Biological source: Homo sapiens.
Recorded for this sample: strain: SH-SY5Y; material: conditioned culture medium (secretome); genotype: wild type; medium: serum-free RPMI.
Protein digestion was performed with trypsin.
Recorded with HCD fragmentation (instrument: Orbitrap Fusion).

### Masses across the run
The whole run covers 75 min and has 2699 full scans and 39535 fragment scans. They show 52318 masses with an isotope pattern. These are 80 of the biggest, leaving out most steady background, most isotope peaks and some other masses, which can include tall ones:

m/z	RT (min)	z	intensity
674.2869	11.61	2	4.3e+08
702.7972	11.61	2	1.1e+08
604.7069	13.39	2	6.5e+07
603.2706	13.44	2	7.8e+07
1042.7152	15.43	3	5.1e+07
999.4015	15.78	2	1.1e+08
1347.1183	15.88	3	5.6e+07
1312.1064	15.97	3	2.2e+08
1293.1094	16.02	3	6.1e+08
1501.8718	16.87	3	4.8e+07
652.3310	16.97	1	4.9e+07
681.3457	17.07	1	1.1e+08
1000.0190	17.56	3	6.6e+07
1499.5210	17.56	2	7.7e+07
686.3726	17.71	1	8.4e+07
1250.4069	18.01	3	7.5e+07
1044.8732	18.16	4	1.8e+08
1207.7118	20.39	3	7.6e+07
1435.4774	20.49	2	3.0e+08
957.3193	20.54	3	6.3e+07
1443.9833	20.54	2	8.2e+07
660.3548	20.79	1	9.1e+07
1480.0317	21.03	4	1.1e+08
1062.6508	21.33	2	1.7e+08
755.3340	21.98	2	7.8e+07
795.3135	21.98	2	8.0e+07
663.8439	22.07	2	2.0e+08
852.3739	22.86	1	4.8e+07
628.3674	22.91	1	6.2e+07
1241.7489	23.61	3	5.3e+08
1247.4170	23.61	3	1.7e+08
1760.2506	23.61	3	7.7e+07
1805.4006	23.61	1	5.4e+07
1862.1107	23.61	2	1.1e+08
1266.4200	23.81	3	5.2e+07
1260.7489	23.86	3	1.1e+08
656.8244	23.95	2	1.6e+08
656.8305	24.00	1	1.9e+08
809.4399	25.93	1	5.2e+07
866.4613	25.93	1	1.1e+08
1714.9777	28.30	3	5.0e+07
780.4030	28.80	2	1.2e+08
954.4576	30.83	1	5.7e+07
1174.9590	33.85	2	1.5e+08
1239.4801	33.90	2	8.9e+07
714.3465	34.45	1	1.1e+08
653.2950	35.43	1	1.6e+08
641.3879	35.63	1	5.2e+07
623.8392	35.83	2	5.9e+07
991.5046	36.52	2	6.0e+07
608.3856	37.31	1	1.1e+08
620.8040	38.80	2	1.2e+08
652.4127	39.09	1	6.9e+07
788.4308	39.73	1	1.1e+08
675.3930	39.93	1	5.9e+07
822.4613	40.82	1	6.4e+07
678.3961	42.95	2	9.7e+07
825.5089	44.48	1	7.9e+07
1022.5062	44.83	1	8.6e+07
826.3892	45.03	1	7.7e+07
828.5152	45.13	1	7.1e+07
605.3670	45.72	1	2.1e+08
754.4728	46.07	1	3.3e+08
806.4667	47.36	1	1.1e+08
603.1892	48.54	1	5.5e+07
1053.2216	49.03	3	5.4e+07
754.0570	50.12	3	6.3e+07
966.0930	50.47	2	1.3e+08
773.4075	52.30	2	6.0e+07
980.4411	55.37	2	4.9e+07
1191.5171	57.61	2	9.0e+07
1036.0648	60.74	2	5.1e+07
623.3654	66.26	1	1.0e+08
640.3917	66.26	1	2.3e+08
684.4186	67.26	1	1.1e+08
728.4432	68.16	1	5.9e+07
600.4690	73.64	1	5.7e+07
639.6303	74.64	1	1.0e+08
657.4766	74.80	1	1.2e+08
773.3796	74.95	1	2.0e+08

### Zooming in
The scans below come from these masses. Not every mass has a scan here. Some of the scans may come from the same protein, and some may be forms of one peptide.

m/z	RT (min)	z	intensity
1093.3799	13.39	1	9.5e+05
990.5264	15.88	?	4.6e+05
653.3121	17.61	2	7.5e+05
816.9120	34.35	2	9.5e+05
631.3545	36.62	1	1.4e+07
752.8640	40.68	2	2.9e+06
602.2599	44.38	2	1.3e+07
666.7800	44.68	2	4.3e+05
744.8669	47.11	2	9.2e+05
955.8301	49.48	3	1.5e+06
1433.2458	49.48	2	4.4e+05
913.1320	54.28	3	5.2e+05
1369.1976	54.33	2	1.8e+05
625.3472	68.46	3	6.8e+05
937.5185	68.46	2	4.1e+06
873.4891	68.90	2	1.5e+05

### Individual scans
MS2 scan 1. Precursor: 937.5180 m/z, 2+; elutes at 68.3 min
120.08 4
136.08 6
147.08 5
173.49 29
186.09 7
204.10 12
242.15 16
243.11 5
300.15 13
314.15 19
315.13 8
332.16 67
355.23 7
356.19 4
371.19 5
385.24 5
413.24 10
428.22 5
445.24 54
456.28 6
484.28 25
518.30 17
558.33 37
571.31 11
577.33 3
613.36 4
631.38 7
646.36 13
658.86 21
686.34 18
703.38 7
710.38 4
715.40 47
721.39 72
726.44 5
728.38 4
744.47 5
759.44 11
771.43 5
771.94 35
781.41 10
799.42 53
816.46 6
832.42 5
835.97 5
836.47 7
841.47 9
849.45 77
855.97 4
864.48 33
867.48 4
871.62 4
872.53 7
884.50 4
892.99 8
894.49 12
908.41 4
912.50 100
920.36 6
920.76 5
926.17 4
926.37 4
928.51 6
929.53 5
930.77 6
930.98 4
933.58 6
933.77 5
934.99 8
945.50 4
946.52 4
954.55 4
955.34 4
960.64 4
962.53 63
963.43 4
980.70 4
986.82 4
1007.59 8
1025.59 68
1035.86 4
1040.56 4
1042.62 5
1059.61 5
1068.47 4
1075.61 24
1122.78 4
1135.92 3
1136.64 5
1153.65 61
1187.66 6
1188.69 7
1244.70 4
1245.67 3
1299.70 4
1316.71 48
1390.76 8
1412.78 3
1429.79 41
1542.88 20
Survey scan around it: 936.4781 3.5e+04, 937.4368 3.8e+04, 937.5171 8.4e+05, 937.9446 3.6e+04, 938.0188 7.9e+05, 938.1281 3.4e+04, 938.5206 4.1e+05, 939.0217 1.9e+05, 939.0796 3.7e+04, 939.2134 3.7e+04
Interpretation: LADLASDLLLQYLLQGGA (prob. 99%)
Protein: Neurosecretory protein VGF (VGF, O15240)
Fragment matches:
  136.08 imm Y
  147.08 y2
  186.09 y3-H2O
  204.10 y3
  242.15 internal LQ
  243.11 internal QGG
  300.15 b3
  314.15 y4-H2O
  315.13 y4-NH3
  332.16 y4
  355.23 internal LLQ
  356.19 internal LQGG
  371.19 internal ADLA
  385.24 a4
  413.24 b4
  428.22 y5-NH3
  445.24 y5
  456.28 a5
  484.28 b5
  518.30 internal LLQY
  558.33 y6
  571.31 b6
  686.34 b7
  721.39 y7
  771.43 a8
  781.41 b8-H2O
  799.42 b8
  832.42 y8-NH3
  849.45 y8
  884.50 a9
  894.49 b9-H2O
  912.50 b9
  928.51 precursor-H2O²⁺
  945.50 y9-NH3
  962.53 y9
  1007.59 b10-H2O
  1025.59 b10
  1075.61 y10
  1153.65 b11
  1316.71 b12
  1390.76 y13
  1412.78 b13-NH3
  1429.79 b13
  1542.88 b14

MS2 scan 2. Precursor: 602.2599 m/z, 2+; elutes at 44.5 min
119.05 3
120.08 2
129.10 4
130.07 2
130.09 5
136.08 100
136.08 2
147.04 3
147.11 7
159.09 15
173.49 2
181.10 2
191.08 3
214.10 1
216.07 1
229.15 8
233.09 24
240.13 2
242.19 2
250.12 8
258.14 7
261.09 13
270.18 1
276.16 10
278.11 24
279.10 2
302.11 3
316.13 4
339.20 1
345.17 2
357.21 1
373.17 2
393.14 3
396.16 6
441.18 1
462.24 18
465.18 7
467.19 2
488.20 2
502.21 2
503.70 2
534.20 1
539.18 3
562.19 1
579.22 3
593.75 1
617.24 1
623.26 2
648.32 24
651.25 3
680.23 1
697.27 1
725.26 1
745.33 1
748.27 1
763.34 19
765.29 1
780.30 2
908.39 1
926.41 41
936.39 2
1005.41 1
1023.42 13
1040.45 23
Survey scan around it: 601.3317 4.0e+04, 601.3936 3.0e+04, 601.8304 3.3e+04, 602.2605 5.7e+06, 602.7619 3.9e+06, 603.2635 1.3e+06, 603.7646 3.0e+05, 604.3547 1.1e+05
Interpretation: YNYDWWEK (prob. 99%)
Protein: Secretogranin-1 (CHGB, P05060)
Fragment matches:
  129.10 y1-H2O
  130.09 y1-NH3
  136.08 imm Y
  147.11 y1
  159.09 imm W
  250.12 a2
  258.14 y2-H2O
  261.09 b2-NH3
  276.16 y2
  278.11 b2
  279.10 internal YD
  302.11 internal DW
  316.13 internal WE
  373.17 y5-H2O²⁺
  393.14 internal NYD
  441.18 b3
  462.24 y3
  465.18 internal YDW
  488.20 internal DWW
  502.21 internal WWE
  539.18 b4-NH3
  579.22 internal NYDW
  593.75 precursor-NH3²⁺
  617.24 internal DWWE
  648.32 y4
  651.25 internal YDWW
  725.26 b5-NH3
  745.33 y5-H2O
  763.34 y5
  908.39 y6-H2O
  926.41 y6
  1023.42 y7-NH3
  1040.45 y7

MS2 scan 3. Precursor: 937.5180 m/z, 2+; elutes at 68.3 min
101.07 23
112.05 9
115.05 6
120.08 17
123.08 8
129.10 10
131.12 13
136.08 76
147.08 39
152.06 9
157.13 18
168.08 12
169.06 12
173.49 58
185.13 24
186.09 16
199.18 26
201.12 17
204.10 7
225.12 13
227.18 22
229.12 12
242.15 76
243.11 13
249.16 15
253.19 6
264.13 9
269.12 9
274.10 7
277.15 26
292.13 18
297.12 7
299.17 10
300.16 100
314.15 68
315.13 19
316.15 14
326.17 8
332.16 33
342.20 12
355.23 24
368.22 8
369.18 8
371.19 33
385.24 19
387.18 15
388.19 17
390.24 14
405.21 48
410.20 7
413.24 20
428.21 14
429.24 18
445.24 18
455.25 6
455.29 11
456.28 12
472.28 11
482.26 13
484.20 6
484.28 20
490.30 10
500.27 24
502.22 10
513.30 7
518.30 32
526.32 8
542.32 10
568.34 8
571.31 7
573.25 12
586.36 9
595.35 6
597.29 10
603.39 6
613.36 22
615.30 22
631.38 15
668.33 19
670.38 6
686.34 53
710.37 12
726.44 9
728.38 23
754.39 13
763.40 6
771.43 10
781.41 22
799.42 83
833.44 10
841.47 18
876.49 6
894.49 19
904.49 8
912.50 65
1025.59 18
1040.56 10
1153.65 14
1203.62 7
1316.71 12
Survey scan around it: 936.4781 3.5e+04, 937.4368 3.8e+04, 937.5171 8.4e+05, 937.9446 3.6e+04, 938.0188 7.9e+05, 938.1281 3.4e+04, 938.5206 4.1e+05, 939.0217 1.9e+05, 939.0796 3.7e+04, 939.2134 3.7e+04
The same precursor as scan 1 and at about the same time. Recurring here: that scan's b9, b10, b11, b12, y2, y3, y4 and y5.
Interpretation: LADLASDLLLQYLLQGGA (prob. 99%)
Protein: Neurosecretory protein VGF (VGF, O15240)
Fragment matches:
  101.07 imm Q
  136.08 imm Y
  147.08 y2
  157.13 a2
  185.13 b2
  186.09 y3-H2O
  204.10 y3
  243.11 internal QGG
  274.10 internal ASD
  299.17 internal LQG
  300.16 b3
  314.15 y4-H2O
  315.13 y4-NH3
  316.15 internal SDL
  332.16 y4
  342.20 internal DLL
  355.23 internal LLQ
  371.19 internal ADLA
  385.24 a4
  387.18 internal DLAS
  390.24 internal YLL
  405.21 internal LQY
  413.24 b4
  428.21 y5-NH3
  429.24 internal SDLL
  445.24 y5
  455.29 internal DLLL
  456.28 a5
  484.28 b5
  518.30 internal LLQY
  571.31 b6
  668.33 b7-H2O
  686.34 b7
  771.43 a8
  781.41 b8-H2O
  799.42 b8
  894.49 b9-H2O
  912.50 b9
  1025.59 b10
  1153.65 b11
  1316.71 b12

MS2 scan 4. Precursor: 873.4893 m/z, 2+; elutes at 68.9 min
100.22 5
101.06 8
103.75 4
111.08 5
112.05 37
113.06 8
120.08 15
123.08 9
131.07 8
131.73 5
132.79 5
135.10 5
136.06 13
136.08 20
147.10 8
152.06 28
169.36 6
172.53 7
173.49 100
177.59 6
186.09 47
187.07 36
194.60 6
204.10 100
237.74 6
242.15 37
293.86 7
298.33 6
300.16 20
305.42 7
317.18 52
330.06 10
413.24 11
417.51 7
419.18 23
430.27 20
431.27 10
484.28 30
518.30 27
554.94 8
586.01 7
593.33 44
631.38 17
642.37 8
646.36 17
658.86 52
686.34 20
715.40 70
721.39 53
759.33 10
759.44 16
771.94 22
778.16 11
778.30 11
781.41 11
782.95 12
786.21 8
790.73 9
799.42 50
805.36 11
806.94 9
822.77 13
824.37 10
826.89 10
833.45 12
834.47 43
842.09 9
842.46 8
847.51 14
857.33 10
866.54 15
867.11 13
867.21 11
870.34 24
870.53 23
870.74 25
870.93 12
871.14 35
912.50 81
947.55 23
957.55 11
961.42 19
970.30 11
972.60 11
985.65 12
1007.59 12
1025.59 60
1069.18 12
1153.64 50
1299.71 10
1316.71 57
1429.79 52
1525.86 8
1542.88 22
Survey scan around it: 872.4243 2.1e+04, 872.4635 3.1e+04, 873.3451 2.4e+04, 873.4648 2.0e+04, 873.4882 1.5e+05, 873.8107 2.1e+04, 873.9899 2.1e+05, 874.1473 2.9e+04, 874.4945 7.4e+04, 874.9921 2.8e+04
Relative to scan 1, the neutral mass is about 128.06 Da lighter. Shared peaks include that scan's b7, b8, b9, b10, b11, b12, b13 and b14. Shifted by that mass: scan 1's y4 to 204.10 (y2 here), y5 to 317.18 (y3 here), y6 to 430.27 (y4 here), y7 to 593.33 (y5 here), y8 to 721.39 (y6 here).
Interpretation: LADLASDLLLQYLLQG (prob. 99%)
Protein: Neurosecretory protein VGF (VGF, O15240)
Fragment matches:
  136.08 imm Y
  186.09 y2-H2O
  187.07 y2-NH3
  204.10 y2
  242.15 internal LQ
  300.16 b3
  317.18 y3
  413.24 b4
  430.27 y4
  484.28 b5
  518.30 internal LLQY
  593.33 y5
  686.34 b7
  721.39 y6
  781.41 b8-H2O
  799.42 b8
  834.47 y7
  912.50 b9
  947.55 y8
  1007.59 b10-H2O
  1025.59 b10
  1153.64 b11
  1316.71 b12
  1429.79 b13
  1525.86 b14-NH3
  1542.88 b14

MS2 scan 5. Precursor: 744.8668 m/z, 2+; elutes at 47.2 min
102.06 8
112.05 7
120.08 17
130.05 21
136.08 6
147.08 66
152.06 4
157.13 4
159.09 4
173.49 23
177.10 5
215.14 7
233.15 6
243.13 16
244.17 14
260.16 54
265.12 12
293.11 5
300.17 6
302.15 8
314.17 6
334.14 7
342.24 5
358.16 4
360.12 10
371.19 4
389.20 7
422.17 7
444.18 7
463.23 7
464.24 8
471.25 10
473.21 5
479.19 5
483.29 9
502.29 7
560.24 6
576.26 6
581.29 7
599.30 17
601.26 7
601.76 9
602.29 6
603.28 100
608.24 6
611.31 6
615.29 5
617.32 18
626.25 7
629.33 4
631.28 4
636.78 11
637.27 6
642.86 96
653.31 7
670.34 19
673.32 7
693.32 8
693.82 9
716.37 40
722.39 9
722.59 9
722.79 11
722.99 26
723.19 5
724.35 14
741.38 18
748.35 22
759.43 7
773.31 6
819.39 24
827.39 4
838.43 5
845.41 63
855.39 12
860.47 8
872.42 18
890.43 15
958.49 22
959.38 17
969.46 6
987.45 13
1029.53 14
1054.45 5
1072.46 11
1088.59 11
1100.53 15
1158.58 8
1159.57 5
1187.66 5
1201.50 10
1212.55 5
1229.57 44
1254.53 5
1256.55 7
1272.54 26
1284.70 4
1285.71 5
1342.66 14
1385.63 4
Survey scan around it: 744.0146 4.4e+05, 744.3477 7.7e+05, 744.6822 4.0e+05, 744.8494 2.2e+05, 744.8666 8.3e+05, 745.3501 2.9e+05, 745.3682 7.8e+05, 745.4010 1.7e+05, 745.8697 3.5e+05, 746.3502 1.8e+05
Interpretation: ELENLAAMDLELQ (prob. 90%); alternatively LEENLAAMDLELQ (prob. 5%)
The order of two neighbouring residues is in doubt.
Protein: Secretogranin-1 (CHGB, P05060)
Fragment matches for the leading candidate:
  102.06 a1
  130.05 y1-NH3
  147.08 y1
  215.14 a2
  243.13 b2
  260.16 y2
  358.16 internal DLE
  371.19 y3-H2O
  389.20 y3
  471.25 internal DLEL
  502.29 y4
  581.29 b5-H2O
  599.30 b5
  617.32 y5
  653.31 b6-NH3
  670.34 b6
  724.35 b7-NH3
  741.38 b7
  748.35 y6
  819.39 y7
  855.39 b8-NH3
  872.42 b8
  890.43 y8
  987.45 b9
  1100.53 b10
  1212.55 b11-NH3
  1229.57 b11
  1342.66 b12

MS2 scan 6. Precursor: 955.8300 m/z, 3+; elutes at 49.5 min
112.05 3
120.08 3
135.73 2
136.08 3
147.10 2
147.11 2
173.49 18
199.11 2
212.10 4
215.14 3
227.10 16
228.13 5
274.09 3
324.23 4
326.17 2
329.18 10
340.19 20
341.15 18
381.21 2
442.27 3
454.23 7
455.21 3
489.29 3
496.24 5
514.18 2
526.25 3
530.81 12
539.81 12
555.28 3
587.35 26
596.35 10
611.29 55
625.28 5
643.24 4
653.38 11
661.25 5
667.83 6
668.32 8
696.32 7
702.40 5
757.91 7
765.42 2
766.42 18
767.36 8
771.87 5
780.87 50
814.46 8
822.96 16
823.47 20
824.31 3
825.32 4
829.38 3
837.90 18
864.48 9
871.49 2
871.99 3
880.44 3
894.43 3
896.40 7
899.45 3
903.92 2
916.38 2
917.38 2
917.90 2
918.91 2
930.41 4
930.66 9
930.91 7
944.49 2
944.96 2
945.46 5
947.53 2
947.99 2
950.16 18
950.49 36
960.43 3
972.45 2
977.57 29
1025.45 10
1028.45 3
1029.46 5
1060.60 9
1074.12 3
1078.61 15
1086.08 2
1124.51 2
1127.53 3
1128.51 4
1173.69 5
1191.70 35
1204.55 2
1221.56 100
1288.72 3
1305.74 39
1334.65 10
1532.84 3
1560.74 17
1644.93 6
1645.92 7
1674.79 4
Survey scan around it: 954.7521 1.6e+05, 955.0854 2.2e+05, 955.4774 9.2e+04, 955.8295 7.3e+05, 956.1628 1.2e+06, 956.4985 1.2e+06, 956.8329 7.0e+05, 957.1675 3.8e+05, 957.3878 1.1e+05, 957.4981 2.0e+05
Interpretation: LPIPESQVITINPELPVEEAAEDYAK (prob. 95%); alternatively PLIPESQVITINPELPVEEAAEDYAK (prob. 5%)
The order of two neighbouring residues is in doubt.
Protein: 6-phosphogluconolactonase (PGLS, O95336)
Fragment matches for the leading candidate:
  136.08 imm Y
  147.11 y1
  199.11 internal PE-CO
  212.10 internal NP
  215.14 internal IT
  227.10 internal PE
  228.13 internal QV
  324.23 b3
  326.17 internal PVE
  329.18 internal TIN
  340.19 internal IPE
  341.15 internal NPE
  381.21 y3
  442.27 internal QVIT
  454.23 internal INPE
  455.21 internal PVEE
  496.24 y4
  526.25 internal PVEEA
  611.29 y11²⁺
  625.28 y5
  667.83 y12²⁺
  696.32 y6
  765.42 b7
  767.36 y7
  771.87 y14-H2O²⁺
  780.87 y14²⁺
  829.38 y15-NH3²⁺
  837.90 y15²⁺
  864.48 b8
  894.43 y16²⁺
  896.40 y8
  944.96 y17²⁺
  950.16 precursor-NH3³⁺
  950.49 precursor-NH3³⁺ M+1
  977.57 b9
  1025.45 y9
  1060.60 b10-H2O
  1078.61 b10
  1124.51 y10
  1173.69 b11-H2O
  1191.70 b11
  1221.56 y11
  1288.72 b12-NH3
  1305.74 b12
  1334.65 y12
  1560.74 y14
  1644.93 b15
  1645.92 b15 M+1
  1674.79 y15

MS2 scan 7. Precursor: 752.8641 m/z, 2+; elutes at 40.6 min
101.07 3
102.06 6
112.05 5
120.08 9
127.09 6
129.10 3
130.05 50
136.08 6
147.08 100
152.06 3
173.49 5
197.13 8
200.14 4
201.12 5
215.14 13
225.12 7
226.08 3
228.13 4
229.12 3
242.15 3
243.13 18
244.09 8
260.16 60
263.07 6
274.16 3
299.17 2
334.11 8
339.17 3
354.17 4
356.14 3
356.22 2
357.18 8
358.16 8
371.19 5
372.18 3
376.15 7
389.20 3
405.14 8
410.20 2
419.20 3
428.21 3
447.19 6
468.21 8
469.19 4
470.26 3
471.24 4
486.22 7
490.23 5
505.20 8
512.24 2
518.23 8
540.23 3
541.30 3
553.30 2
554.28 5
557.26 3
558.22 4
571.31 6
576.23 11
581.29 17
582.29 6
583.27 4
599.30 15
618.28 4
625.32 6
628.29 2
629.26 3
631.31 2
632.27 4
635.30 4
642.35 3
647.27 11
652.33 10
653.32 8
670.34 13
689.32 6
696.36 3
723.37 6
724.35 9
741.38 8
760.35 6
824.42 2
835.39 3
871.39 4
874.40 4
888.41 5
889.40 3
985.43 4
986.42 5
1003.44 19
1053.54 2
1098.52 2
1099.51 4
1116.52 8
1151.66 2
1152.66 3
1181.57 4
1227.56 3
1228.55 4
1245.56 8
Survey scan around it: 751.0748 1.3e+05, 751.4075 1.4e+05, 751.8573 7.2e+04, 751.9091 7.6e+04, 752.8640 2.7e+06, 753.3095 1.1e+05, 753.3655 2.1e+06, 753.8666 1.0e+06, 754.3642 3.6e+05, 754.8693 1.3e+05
Relative to scan 5, this peptide measures about 15.99 Da heavier. Shared peaks include that scan's b2, b5, b6, b7, y1, y2 and y3. Shifted by that mass: scan 5's b8 to 888.41, b9 to 1003.44, b10 to 1116.52, b11 to 1245.56, y7 to 835.39.
Interpretation: ELENLAAM(ox)DLELQ (prob. 99%)
Protein: Secretogranin-1 (CHGB, P05060)
Fragment matches:
  101.07 imm Q
  102.06 a1
  130.05 y1-NH3
  147.08 y1
  200.14 internal NL-CO
  201.12 internal DL-CO
  215.14 a2
  225.12 b2-H2O
  226.08 internal EN-H2O
  228.13 internal NL
  229.12 internal DL
  242.15 y2-H2O
  243.13 b2
  244.09 internal EN
  260.16 y2
  263.07 internal M(ox)D
  299.17 internal NLA
  334.11 internal AM(ox)D
  339.17 internal LEN-H2O
  354.17 b3-H2O
  356.22 internal LEL
  357.18 internal LEN
  358.16 internal DLE
  371.19 y3-H2O
  372.18 b3
  376.15 internal M(ox)DL
  389.20 y3
  405.14 internal AAM(ox)D
  428.21 internal ENLA
  447.19 internal AM(ox)DL
  468.21 b4-H2O
  469.19 b4-NH3
  470.26 internal LENL
  471.24 internal DLEL
  486.22 b4
  505.20 internal M(ox)DLE
  571.31 a5
  581.29 b5-H2O
  599.30 b5
  642.35 a6
  652.33 b6-H2O
  653.32 b6-NH3
  670.34 b6
  723.37 b7-H2O
  724.35 b7-NH3
  741.38 b7
  824.42 b8-CH4SO
  835.39 y7
  871.39 b8-NH3
  888.41 b8
  889.40 y8-NH3
  985.43 b9-H2O
  986.42 b9-NH3
  1003.44 b9
  1098.52 b10-H2O
  1099.51 b10-NH3
  1116.52 b10
  1181.57 b11-CH4SO
  1227.56 b11-H2O
  1228.55 b11-NH3
  1245.56 b11

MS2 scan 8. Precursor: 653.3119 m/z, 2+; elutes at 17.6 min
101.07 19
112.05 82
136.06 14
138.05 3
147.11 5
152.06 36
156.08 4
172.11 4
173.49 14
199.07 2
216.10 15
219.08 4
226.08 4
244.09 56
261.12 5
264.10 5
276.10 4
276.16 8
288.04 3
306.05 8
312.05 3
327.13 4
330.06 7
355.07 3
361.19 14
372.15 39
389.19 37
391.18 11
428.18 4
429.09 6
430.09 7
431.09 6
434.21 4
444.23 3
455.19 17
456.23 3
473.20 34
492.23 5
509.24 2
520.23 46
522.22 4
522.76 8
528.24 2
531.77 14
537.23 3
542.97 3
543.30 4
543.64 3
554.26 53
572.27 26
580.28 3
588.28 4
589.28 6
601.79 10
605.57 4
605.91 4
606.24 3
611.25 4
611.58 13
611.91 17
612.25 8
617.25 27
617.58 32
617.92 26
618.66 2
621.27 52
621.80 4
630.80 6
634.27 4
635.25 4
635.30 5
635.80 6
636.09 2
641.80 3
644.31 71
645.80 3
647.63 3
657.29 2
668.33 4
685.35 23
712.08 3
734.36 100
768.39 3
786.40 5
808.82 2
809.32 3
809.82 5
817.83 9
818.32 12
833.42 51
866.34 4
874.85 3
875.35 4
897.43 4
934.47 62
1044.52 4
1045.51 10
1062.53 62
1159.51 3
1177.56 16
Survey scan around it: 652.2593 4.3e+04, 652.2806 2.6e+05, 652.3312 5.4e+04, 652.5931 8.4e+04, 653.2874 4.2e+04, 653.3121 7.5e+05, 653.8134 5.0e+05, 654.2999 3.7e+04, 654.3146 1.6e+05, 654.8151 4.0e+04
Interpretation: (cam)-ADQTVLTEDEK (prob. 80%)
Protein: Secretogranin-1 (CHGB, P05060), if the peptide is right
Fragment matches:
  101.07 a1
  147.11 y1
  216.10 a2
  226.08 b2-H2O
  244.09 b2
  276.16 y2
  372.15 b3
  391.18 y3
  455.19 b4-H2O
  473.20 b4
  520.23 y4
  522.76 y9-H2O²⁺
  531.77 y9²⁺
  554.26 b5-H2O
  572.27 b5
  580.28 y10-H2O²⁺
  589.28 y10²⁺
  621.27 y5
  644.31 precursor-H2O²⁺
  668.33 b6-NH3
  685.35 b6
  734.36 y6
  768.39 b7-H2O
  786.40 b7
  833.42 y7
  897.43 b8-H2O
  934.47 y8
  1044.52 y9-H2O
  1045.51 y9-NH3
  1062.53 y9
  1159.51 b10
  1177.56 y10

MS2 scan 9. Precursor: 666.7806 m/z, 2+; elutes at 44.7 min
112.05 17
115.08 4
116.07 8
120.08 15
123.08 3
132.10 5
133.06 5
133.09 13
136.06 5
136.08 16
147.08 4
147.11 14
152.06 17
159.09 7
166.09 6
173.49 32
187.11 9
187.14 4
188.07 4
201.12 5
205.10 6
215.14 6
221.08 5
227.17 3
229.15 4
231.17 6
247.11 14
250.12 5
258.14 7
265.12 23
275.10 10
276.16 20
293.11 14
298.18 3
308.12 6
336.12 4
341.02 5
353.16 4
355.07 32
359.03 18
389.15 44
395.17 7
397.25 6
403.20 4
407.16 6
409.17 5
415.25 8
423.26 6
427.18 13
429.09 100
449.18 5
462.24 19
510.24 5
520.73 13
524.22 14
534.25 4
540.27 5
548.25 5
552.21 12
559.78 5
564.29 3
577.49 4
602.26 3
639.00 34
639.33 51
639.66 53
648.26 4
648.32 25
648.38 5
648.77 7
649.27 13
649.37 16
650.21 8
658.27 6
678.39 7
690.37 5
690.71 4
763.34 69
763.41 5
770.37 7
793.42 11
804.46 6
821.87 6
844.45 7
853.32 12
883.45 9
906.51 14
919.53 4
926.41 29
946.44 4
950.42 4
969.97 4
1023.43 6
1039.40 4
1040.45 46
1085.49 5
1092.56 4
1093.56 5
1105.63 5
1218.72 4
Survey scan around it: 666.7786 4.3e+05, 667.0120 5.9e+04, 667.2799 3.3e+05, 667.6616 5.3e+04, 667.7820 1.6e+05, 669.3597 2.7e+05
Against scan 2, this peptide measures about 129.04 Da heavier. Recurring here: scan 2's y1, y2, y3, y4, y5, y6 and y7. Shifted by that mass: scan 2's b2 to 407.16 (b3 here).
Interpretation: EYNYDWWEK (prob. 99%)
Protein: Secretogranin-1 (CHGB, P05060)
Fragment matches:
  136.08 imm Y
  147.11 y1
  159.09 imm W
  258.14 y2-H2O
  265.12 a2
  275.10 b2-H2O
  276.16 y2
  293.11 b2
  389.15 b3-H2O
  407.16 b3
  462.24 y3
  520.73 y7²⁺
  552.21 b4-H2O
  602.26 y8²⁺
  648.32 y4
  658.27 precursor-NH3²⁺
  763.34 y5
  853.32 b6-H2O
  926.41 y6
  1023.43 y7-NH3
  1039.40 b7-H2O
  1040.45 y7

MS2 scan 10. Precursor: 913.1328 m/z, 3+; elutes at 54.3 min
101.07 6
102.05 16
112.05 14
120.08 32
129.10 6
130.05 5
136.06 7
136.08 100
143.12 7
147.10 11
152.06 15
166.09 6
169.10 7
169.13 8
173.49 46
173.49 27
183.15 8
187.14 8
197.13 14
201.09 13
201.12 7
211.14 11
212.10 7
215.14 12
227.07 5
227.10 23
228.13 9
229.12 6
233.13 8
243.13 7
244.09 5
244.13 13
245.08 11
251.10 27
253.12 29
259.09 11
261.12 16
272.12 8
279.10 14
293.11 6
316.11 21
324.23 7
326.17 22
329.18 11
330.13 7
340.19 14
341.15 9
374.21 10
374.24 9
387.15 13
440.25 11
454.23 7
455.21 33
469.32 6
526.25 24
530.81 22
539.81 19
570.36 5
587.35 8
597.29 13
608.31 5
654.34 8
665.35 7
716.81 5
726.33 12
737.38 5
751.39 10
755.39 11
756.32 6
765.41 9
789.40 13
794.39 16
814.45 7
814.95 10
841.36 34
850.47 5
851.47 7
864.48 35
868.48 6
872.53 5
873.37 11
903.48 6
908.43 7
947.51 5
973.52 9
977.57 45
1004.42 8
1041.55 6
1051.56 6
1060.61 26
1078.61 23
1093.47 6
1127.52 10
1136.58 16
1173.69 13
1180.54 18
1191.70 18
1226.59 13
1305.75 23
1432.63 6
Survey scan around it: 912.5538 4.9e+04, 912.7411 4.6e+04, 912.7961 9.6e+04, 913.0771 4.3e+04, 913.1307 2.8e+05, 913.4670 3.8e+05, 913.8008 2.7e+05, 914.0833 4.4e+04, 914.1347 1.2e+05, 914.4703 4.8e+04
Relative to scan 6, this peptide measures about 128.09 Da lighter. Recurring here: scan 6's b3, b7, b8, b9, b10, b11 and b12. Moved by the same mass: scan 6's y3 to 253.12 (y2 here), y11 to 1093.47 (y10 here).
Interpretation: LPIPESQVITINPELPVEEAAEDYA (prob. 90%)
Protein: 6-phosphogluconolactonase (PGLS, O95336)
Fragment matches:
  101.07 imm Q
  102.05 imm E
  136.08 imm Y
  183.15 a2
  211.14 b2
  253.12 y2
  272.12 internal EAA
  316.11 internal AED
  324.23 b3
  326.17 internal PVE
  329.18 internal TIN
  330.13 internal EEA
  340.19 internal IPE
  341.15 internal NPE
  387.15 internal AAED
  454.23 internal INPE
  455.21 internal PVEE
  526.25 internal PVEEA
  597.29 internal PVEEAA
  654.34 internal PESQVI
  665.35 internal PELPVE
  765.41 b7
  864.48 b8
  977.57 b9
  1060.61 b10-H2O
  1078.61 b10
  1093.47 y10
  1173.69 b11-H2O
  1191.70 b11
  1305.75 b12

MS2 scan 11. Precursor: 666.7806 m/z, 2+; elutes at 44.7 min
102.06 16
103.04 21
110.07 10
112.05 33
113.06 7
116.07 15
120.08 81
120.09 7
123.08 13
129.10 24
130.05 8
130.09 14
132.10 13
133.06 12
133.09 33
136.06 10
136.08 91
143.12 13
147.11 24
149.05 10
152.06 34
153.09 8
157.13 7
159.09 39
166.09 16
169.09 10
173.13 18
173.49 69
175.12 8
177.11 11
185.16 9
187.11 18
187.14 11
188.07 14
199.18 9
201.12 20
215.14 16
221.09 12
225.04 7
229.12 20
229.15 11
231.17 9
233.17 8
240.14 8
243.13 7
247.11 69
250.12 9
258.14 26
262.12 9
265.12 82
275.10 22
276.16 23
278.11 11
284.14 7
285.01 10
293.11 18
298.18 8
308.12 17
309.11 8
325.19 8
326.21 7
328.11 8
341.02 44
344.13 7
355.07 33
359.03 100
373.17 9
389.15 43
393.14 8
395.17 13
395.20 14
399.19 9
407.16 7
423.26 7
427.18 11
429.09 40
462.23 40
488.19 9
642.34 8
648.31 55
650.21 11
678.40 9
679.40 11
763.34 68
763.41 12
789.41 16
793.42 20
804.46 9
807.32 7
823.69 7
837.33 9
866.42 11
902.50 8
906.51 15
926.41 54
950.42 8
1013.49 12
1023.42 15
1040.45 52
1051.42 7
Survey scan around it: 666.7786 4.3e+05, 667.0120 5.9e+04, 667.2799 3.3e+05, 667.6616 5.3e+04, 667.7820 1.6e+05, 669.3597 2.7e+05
The same precursor as scan 9 and at about the same time. The peaks in common include scan 9's b3, y1, y2, y3, y4, y5, y6 and y7.
Interpretation: EYNYDWWEK (prob. 99%)
Protein: Secretogranin-1 (CHGB, P05060)
Fragment matches:
  102.06 a1
  129.10 y1-H2O
  130.09 y1-NH3
  136.08 imm Y
  147.11 y1
  159.09 imm W
  258.14 y2-H2O
  265.12 a2
  275.10 b2-H2O
  276.16 y2
  293.11 b2
  373.17 y5-H2O²⁺
  389.15 b3-H2O
  393.14 internal NYD
  407.16 b3
  462.23 y3
  488.19 internal DWW
  648.31 y4
  763.34 y5
  926.41 y6
  1023.42 y7-NH3
  1040.45 y7

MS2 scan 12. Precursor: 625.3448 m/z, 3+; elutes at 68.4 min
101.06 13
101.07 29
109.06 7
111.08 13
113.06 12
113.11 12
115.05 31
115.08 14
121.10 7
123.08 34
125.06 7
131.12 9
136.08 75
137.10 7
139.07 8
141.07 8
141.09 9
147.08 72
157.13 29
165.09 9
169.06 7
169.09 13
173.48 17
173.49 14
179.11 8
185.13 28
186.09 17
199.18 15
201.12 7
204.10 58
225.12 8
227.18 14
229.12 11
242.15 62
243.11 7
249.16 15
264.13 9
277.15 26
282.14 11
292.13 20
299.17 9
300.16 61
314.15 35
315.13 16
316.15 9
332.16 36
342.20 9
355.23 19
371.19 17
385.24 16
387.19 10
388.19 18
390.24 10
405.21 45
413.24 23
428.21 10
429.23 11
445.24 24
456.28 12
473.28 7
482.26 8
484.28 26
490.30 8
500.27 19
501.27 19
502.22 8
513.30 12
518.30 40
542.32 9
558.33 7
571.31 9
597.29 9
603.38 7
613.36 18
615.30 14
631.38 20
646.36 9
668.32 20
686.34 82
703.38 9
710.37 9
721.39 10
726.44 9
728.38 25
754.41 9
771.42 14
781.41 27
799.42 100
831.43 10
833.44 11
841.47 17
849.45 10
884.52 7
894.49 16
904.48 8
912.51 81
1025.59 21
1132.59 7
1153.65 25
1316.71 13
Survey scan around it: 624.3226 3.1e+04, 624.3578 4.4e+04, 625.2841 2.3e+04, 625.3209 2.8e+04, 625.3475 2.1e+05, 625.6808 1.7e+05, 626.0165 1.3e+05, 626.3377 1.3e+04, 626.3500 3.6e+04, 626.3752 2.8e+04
Same neutral mass as scan 1, in a different charge state and at about the same time. Recurring here: scan 1's b12, y2, y3, y4, y5, y6, y7 and y8.
Interpretation: LADLASDLLLQYLLQGGA (prob. 99%)
Protein: Neurosecretory protein VGF (VGF, O15240)
Fragment matches:
  101.07 imm Q
  115.05 internal GG
  136.08 imm Y
  147.08 y2
  157.13 a2
  185.13 b2
  186.09 y3-H2O
  199.18 internal LL-CO
  201.12 internal DL-CO
  204.10 y3
  227.18 internal LL
  229.12 internal DL
  242.15 internal LQ
  243.11 internal QGG
  249.16 internal YL-CO
  264.13 internal QY-CO
  277.15 internal YL
  282.14 b3-H2O
  292.13 internal QY
  299.17 internal LQG
  300.16 b3
  314.15 y4-H2O
  315.13 y4-NH3
  316.15 internal SDL
  332.16 y4
  342.20 internal DLL
  355.23 internal LLQ
  371.19 internal ADLA
  385.24 a4
  387.19 internal DLAS
  390.24 internal YLL
  405.21 internal LQY
  413.24 b4
  428.21 y5-NH3
  429.23 internal SDLL
  445.24 y5
  456.28 a5
  484.28 b5
  518.30 internal LLQY
  558.33 y6
  571.31 b6
  668.32 b7-H2O
  686.34 b7
  721.39 y7
  771.42 a8
  781.41 b8-H2O
  799.42 b8
  849.45 y8
  884.52 a9
  894.49 b9-H2O
  912.51 b9
  1025.59 b10
  1153.65 b11
  1316.71 b12

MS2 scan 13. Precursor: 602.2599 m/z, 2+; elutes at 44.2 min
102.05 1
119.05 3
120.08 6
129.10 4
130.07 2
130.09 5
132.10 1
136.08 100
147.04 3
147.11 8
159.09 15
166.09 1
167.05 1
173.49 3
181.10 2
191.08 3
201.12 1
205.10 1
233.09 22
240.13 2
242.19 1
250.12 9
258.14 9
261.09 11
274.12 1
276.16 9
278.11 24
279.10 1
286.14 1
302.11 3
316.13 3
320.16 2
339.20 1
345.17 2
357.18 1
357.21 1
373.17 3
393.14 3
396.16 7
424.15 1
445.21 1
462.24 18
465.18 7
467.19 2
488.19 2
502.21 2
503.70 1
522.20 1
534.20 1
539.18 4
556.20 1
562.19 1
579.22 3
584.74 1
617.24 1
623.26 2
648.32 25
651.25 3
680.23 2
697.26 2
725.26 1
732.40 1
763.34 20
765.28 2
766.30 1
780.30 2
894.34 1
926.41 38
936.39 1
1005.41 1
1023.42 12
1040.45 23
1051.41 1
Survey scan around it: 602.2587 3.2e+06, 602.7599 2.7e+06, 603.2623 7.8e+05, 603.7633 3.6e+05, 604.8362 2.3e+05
The same precursor as scan 2 and at about the same time. The peaks in common include that scan's b2, y1, y2, y3, y4, y5, y6 and y7.
Interpretation: YNYDWWEK (prob. 99%)
Protein: Secretogranin-1 (CHGB, P05060)
Fragment matches:
  102.05 imm E
  129.10 y1-H2O
  130.09 y1-NH3
  136.08 imm Y
  147.11 y1
  159.09 imm W
  250.12 a2
  258.14 y2-H2O
  261.09 b2-NH3
  274.12 internal DW-CO
  276.16 y2
  278.11 b2
  279.10 internal YD
  302.11 internal DW
  316.13 internal WE
  373.17 y5-H2O²⁺
  393.14 internal NYD
  424.15 b3-NH3
  445.21 y3-NH3
  462.24 y3
  465.18 internal YDW
  488.19 internal DWW
  502.21 internal WWE
  539.18 b4-NH3
  556.20 b4
  579.22 internal NYDW
  617.24 internal DWWE
  648.32 y4
  651.25 internal YDWW
  725.26 b5-NH3
  763.34 y5
  926.41 y6
  1023.42 y7-NH3
  1040.45 y7

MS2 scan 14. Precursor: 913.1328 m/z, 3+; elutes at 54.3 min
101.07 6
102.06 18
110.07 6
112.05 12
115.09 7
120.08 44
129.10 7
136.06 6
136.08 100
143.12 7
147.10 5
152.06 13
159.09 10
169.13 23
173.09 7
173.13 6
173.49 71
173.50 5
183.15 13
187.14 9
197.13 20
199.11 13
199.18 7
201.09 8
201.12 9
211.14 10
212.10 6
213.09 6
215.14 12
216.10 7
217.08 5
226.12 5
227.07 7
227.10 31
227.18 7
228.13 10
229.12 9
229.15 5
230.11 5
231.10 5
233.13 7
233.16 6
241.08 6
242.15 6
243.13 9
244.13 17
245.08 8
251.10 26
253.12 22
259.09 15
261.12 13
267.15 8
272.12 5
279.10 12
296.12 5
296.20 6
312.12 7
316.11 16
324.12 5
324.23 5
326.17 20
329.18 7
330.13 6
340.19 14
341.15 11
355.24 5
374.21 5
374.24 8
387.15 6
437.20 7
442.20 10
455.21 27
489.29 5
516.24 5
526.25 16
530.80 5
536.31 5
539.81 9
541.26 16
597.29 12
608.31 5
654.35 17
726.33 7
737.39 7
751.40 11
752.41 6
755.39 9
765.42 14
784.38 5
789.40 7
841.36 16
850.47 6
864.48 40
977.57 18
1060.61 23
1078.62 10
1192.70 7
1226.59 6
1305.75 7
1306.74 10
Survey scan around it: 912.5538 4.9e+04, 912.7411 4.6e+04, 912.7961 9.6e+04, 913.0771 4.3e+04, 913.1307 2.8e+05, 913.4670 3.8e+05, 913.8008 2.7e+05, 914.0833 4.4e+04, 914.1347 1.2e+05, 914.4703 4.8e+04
Same precursor as scan 10 and at about the same time. Shared peaks include that scan's b2, b3, b7, b8, b9, b10, b12 and y2.
Interpretation: LPIPESQVITINPELPVEEAAEDYA (prob. 90%)
Protein: 6-phosphogluconolactonase (PGLS, O95336)
Fragment matches:
  101.07 imm Q
  102.06 imm E
  136.08 imm Y
  183.15 a2
  211.14 b2
  253.12 y2
  272.12 internal EAA
  312.12 internal EEA-H2O
  316.11 internal AED
  324.23 b3
  326.17 internal PVE
  329.18 internal TIN
  330.13 internal EEA
  340.19 internal IPE
  341.15 internal NPE
  387.15 internal AAED
  442.20 internal PESQ
  455.21 internal PVEE
  526.25 internal PVEEA
  536.31 internal PELPV
  541.26 internal PESQV
  597.29 internal PVEEAA
  654.35 internal PESQVI
  765.42 b7
  864.48 b8
  977.57 b9
  1060.61 b10-H2O
  1078.62 b10
  1305.75 b12

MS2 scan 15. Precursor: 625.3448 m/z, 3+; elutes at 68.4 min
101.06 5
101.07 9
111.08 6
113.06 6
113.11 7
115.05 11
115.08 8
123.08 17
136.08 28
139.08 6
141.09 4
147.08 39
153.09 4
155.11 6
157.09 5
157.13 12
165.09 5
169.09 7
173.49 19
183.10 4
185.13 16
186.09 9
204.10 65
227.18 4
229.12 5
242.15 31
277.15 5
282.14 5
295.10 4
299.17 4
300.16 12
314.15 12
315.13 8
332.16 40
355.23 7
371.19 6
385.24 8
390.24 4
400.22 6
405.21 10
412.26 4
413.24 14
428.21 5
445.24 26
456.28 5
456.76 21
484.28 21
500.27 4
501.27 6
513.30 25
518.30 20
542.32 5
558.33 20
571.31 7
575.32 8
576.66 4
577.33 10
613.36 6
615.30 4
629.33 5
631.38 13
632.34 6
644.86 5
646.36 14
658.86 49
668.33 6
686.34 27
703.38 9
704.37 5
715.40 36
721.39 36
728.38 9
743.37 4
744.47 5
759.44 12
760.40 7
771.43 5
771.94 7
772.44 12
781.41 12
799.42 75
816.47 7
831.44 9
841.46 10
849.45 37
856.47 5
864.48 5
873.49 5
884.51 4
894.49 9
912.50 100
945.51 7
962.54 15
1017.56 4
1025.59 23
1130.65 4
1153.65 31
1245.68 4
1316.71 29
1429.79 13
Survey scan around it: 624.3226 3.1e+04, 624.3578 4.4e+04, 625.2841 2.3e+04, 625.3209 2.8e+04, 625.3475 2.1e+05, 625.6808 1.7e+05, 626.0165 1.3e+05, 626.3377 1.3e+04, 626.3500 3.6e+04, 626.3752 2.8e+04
The same precursor as scan 12 and at about the same time. Recurring here: scan 12's b12, y2, y3, y4, y5, y6, y7 and y8.
Interpretation: LADLASDLLLQYLLQGGA (prob. 99%)
Protein: Neurosecretory protein VGF (VGF, O15240)
Fragment matches:
  101.07 imm Q
  115.05 internal GG
  136.08 imm Y
  147.08 y2
  157.13 a2
  185.13 b2
  186.09 y3-H2O
  204.10 y3
  227.18 internal LL
  229.12 internal DL
  242.15 internal LQ
  277.15 internal YL
  282.14 b3-H2O
  299.17 internal LQG
  300.16 b3
  314.15 y4-H2O
  315.13 y4-NH3
  332.16 y4
  355.23 internal LLQ
  371.19 internal ADLA
  385.24 a4
  390.24 internal YLL
  405.21 internal LQY
  412.26 internal LLQG
  413.24 b4
  428.21 y5-NH3
  445.24 y5
  456.28 a5
  484.28 b5
  518.30 internal LLQY
  558.33 y6
  571.31 b6
  668.33 b7-H2O
  686.34 b7
  721.39 y7
  771.43 a8
  781.41 b8-H2O
  799.42 b8
  849.45 y8
  884.51 a9
  894.49 b9-H2O
  912.50 b9
  945.51 y9-NH3
  962.54 y9
  1025.59 b10
  1153.65 b11
  1316.71 b12
  1429.79 b13

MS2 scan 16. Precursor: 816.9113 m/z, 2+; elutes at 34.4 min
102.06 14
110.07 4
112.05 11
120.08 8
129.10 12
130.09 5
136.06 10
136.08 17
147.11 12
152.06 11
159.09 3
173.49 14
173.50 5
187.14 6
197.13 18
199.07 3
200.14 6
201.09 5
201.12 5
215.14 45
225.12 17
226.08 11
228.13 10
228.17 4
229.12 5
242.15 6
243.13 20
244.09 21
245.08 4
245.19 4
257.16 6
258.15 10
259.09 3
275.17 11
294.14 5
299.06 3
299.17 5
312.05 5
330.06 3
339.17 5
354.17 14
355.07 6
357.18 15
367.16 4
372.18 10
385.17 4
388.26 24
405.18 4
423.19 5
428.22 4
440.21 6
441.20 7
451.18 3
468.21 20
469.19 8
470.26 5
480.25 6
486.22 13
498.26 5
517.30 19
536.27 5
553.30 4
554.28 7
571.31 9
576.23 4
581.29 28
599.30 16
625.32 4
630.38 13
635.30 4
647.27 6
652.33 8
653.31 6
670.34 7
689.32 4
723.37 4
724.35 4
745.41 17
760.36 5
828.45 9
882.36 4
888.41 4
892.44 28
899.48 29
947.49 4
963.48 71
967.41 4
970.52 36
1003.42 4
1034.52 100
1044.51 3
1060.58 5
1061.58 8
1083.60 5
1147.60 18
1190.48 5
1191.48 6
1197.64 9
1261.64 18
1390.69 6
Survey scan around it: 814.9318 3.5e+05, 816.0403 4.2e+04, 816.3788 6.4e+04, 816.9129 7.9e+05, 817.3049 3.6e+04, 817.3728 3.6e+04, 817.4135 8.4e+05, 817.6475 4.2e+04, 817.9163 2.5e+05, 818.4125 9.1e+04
Against scan 7, the neutral mass is about 128.09 Da heavier. Shared peaks include scan 7's b2, b3, b4, b5, b6 and b8. Shifted by that mass: scan 7's y1 to 275.17 (y2 here), y2 to 388.26 (y3 here), y3 to 517.30 (y4 here), y7 to 963.48 (y8 here).
Interpretation: ELENLAAM(ox)DLELQK (prob. 99%)
Protein: Secretogranin-1 (CHGB, P05060)
Fragment matches:
  102.06 a1
  129.10 y1-H2O
  130.09 y1-NH3
  147.11 y1
  200.14 internal NL-CO
  201.12 internal DL-CO
  215.14 a2
  225.12 b2-H2O
  226.08 internal EN-H2O
  228.13 internal NL
  229.12 internal DL
  242.15 internal LQ
  243.13 b2
  244.09 internal EN
  257.16 y2-H2O
  258.15 y2-NH3
  275.17 y2
  299.17 internal NLA
  339.17 internal LEN-H2O
  354.17 b3-H2O
  357.18 internal LEN
  372.18 b3
  388.26 y3
  428.22 internal ENLA
  468.21 b4-H2O
  469.19 b4-NH3
  470.26 internal LENL
  486.22 b4
  517.30 y4
  571.31 a5
  581.29 b5-H2O
  599.30 b5
  630.38 y5
  652.33 b6-H2O
  653.31 b6-NH3
  670.34 b6
  723.37 b7-H2O
  724.35 b7-NH3
  745.41 y6
  828.45 y7-CH4SO
  888.41 b8
  892.44 y7
  899.48 y8-CH4SO
  963.48 y8
  970.52 y9-CH4SO
  1034.52 y9
  1083.60 y10-CH4SO
  1147.60 y10
  1197.64 y11-CH4SO
  1261.64 y11
  1390.69 y12

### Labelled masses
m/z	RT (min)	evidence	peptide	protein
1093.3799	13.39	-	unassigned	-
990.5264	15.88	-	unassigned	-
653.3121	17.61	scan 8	(cam)-ADQTVLTEDEK (uncertain)	CHGB, if the peptide is right
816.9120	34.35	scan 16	ELENLAAM(ox)DLELQK	CHGB
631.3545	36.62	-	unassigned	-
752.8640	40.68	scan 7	ELENLAAM(ox)DLELQ	CHGB
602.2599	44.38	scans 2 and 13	YNYDWWEK	CHGB
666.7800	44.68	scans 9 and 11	EYNYDWWEK	CHGB
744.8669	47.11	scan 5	ELENLAAMDLELQ	CHGB
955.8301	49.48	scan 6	LPIPESQVITINPELPVEEAAEDYAK	PGLS
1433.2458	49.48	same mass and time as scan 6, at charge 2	LPIPESQVITINPELPVEEAAEDYAK	PGLS
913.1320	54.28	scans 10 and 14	LPIPESQVITINPELPVEEAAEDYA	PGLS
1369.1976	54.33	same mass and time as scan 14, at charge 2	LPIPESQVITINPELPVEEAAEDYA	PGLS
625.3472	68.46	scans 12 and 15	LADLASDLLLQYLLQGGA	VGF
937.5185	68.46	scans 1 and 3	LADLASDLLLQYLLQGGA	VGF
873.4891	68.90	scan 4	LADLASDLLLQYLLQG	VGF

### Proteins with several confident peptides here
- Scans 1, 3, 4, 12 and 15: 2 peptides of Neurosecretory protein VGF (VGF, O15240). These scans cover residues 324-341 of its 615 residues.
- Scans 2, 5, 7, 9, 11, 13 and 16: 4 peptides of Secretogranin-1 (CHGB, P05060). These scans cover residues 565-573 and 655-668 of its 677 residues. Scan 8 may belong here too.
- Scans 6, 10 and 14: 2 peptides of 6-phosphogluconolactonase (PGLS, O95336). These scans cover residues 103-128 of its 258 residues.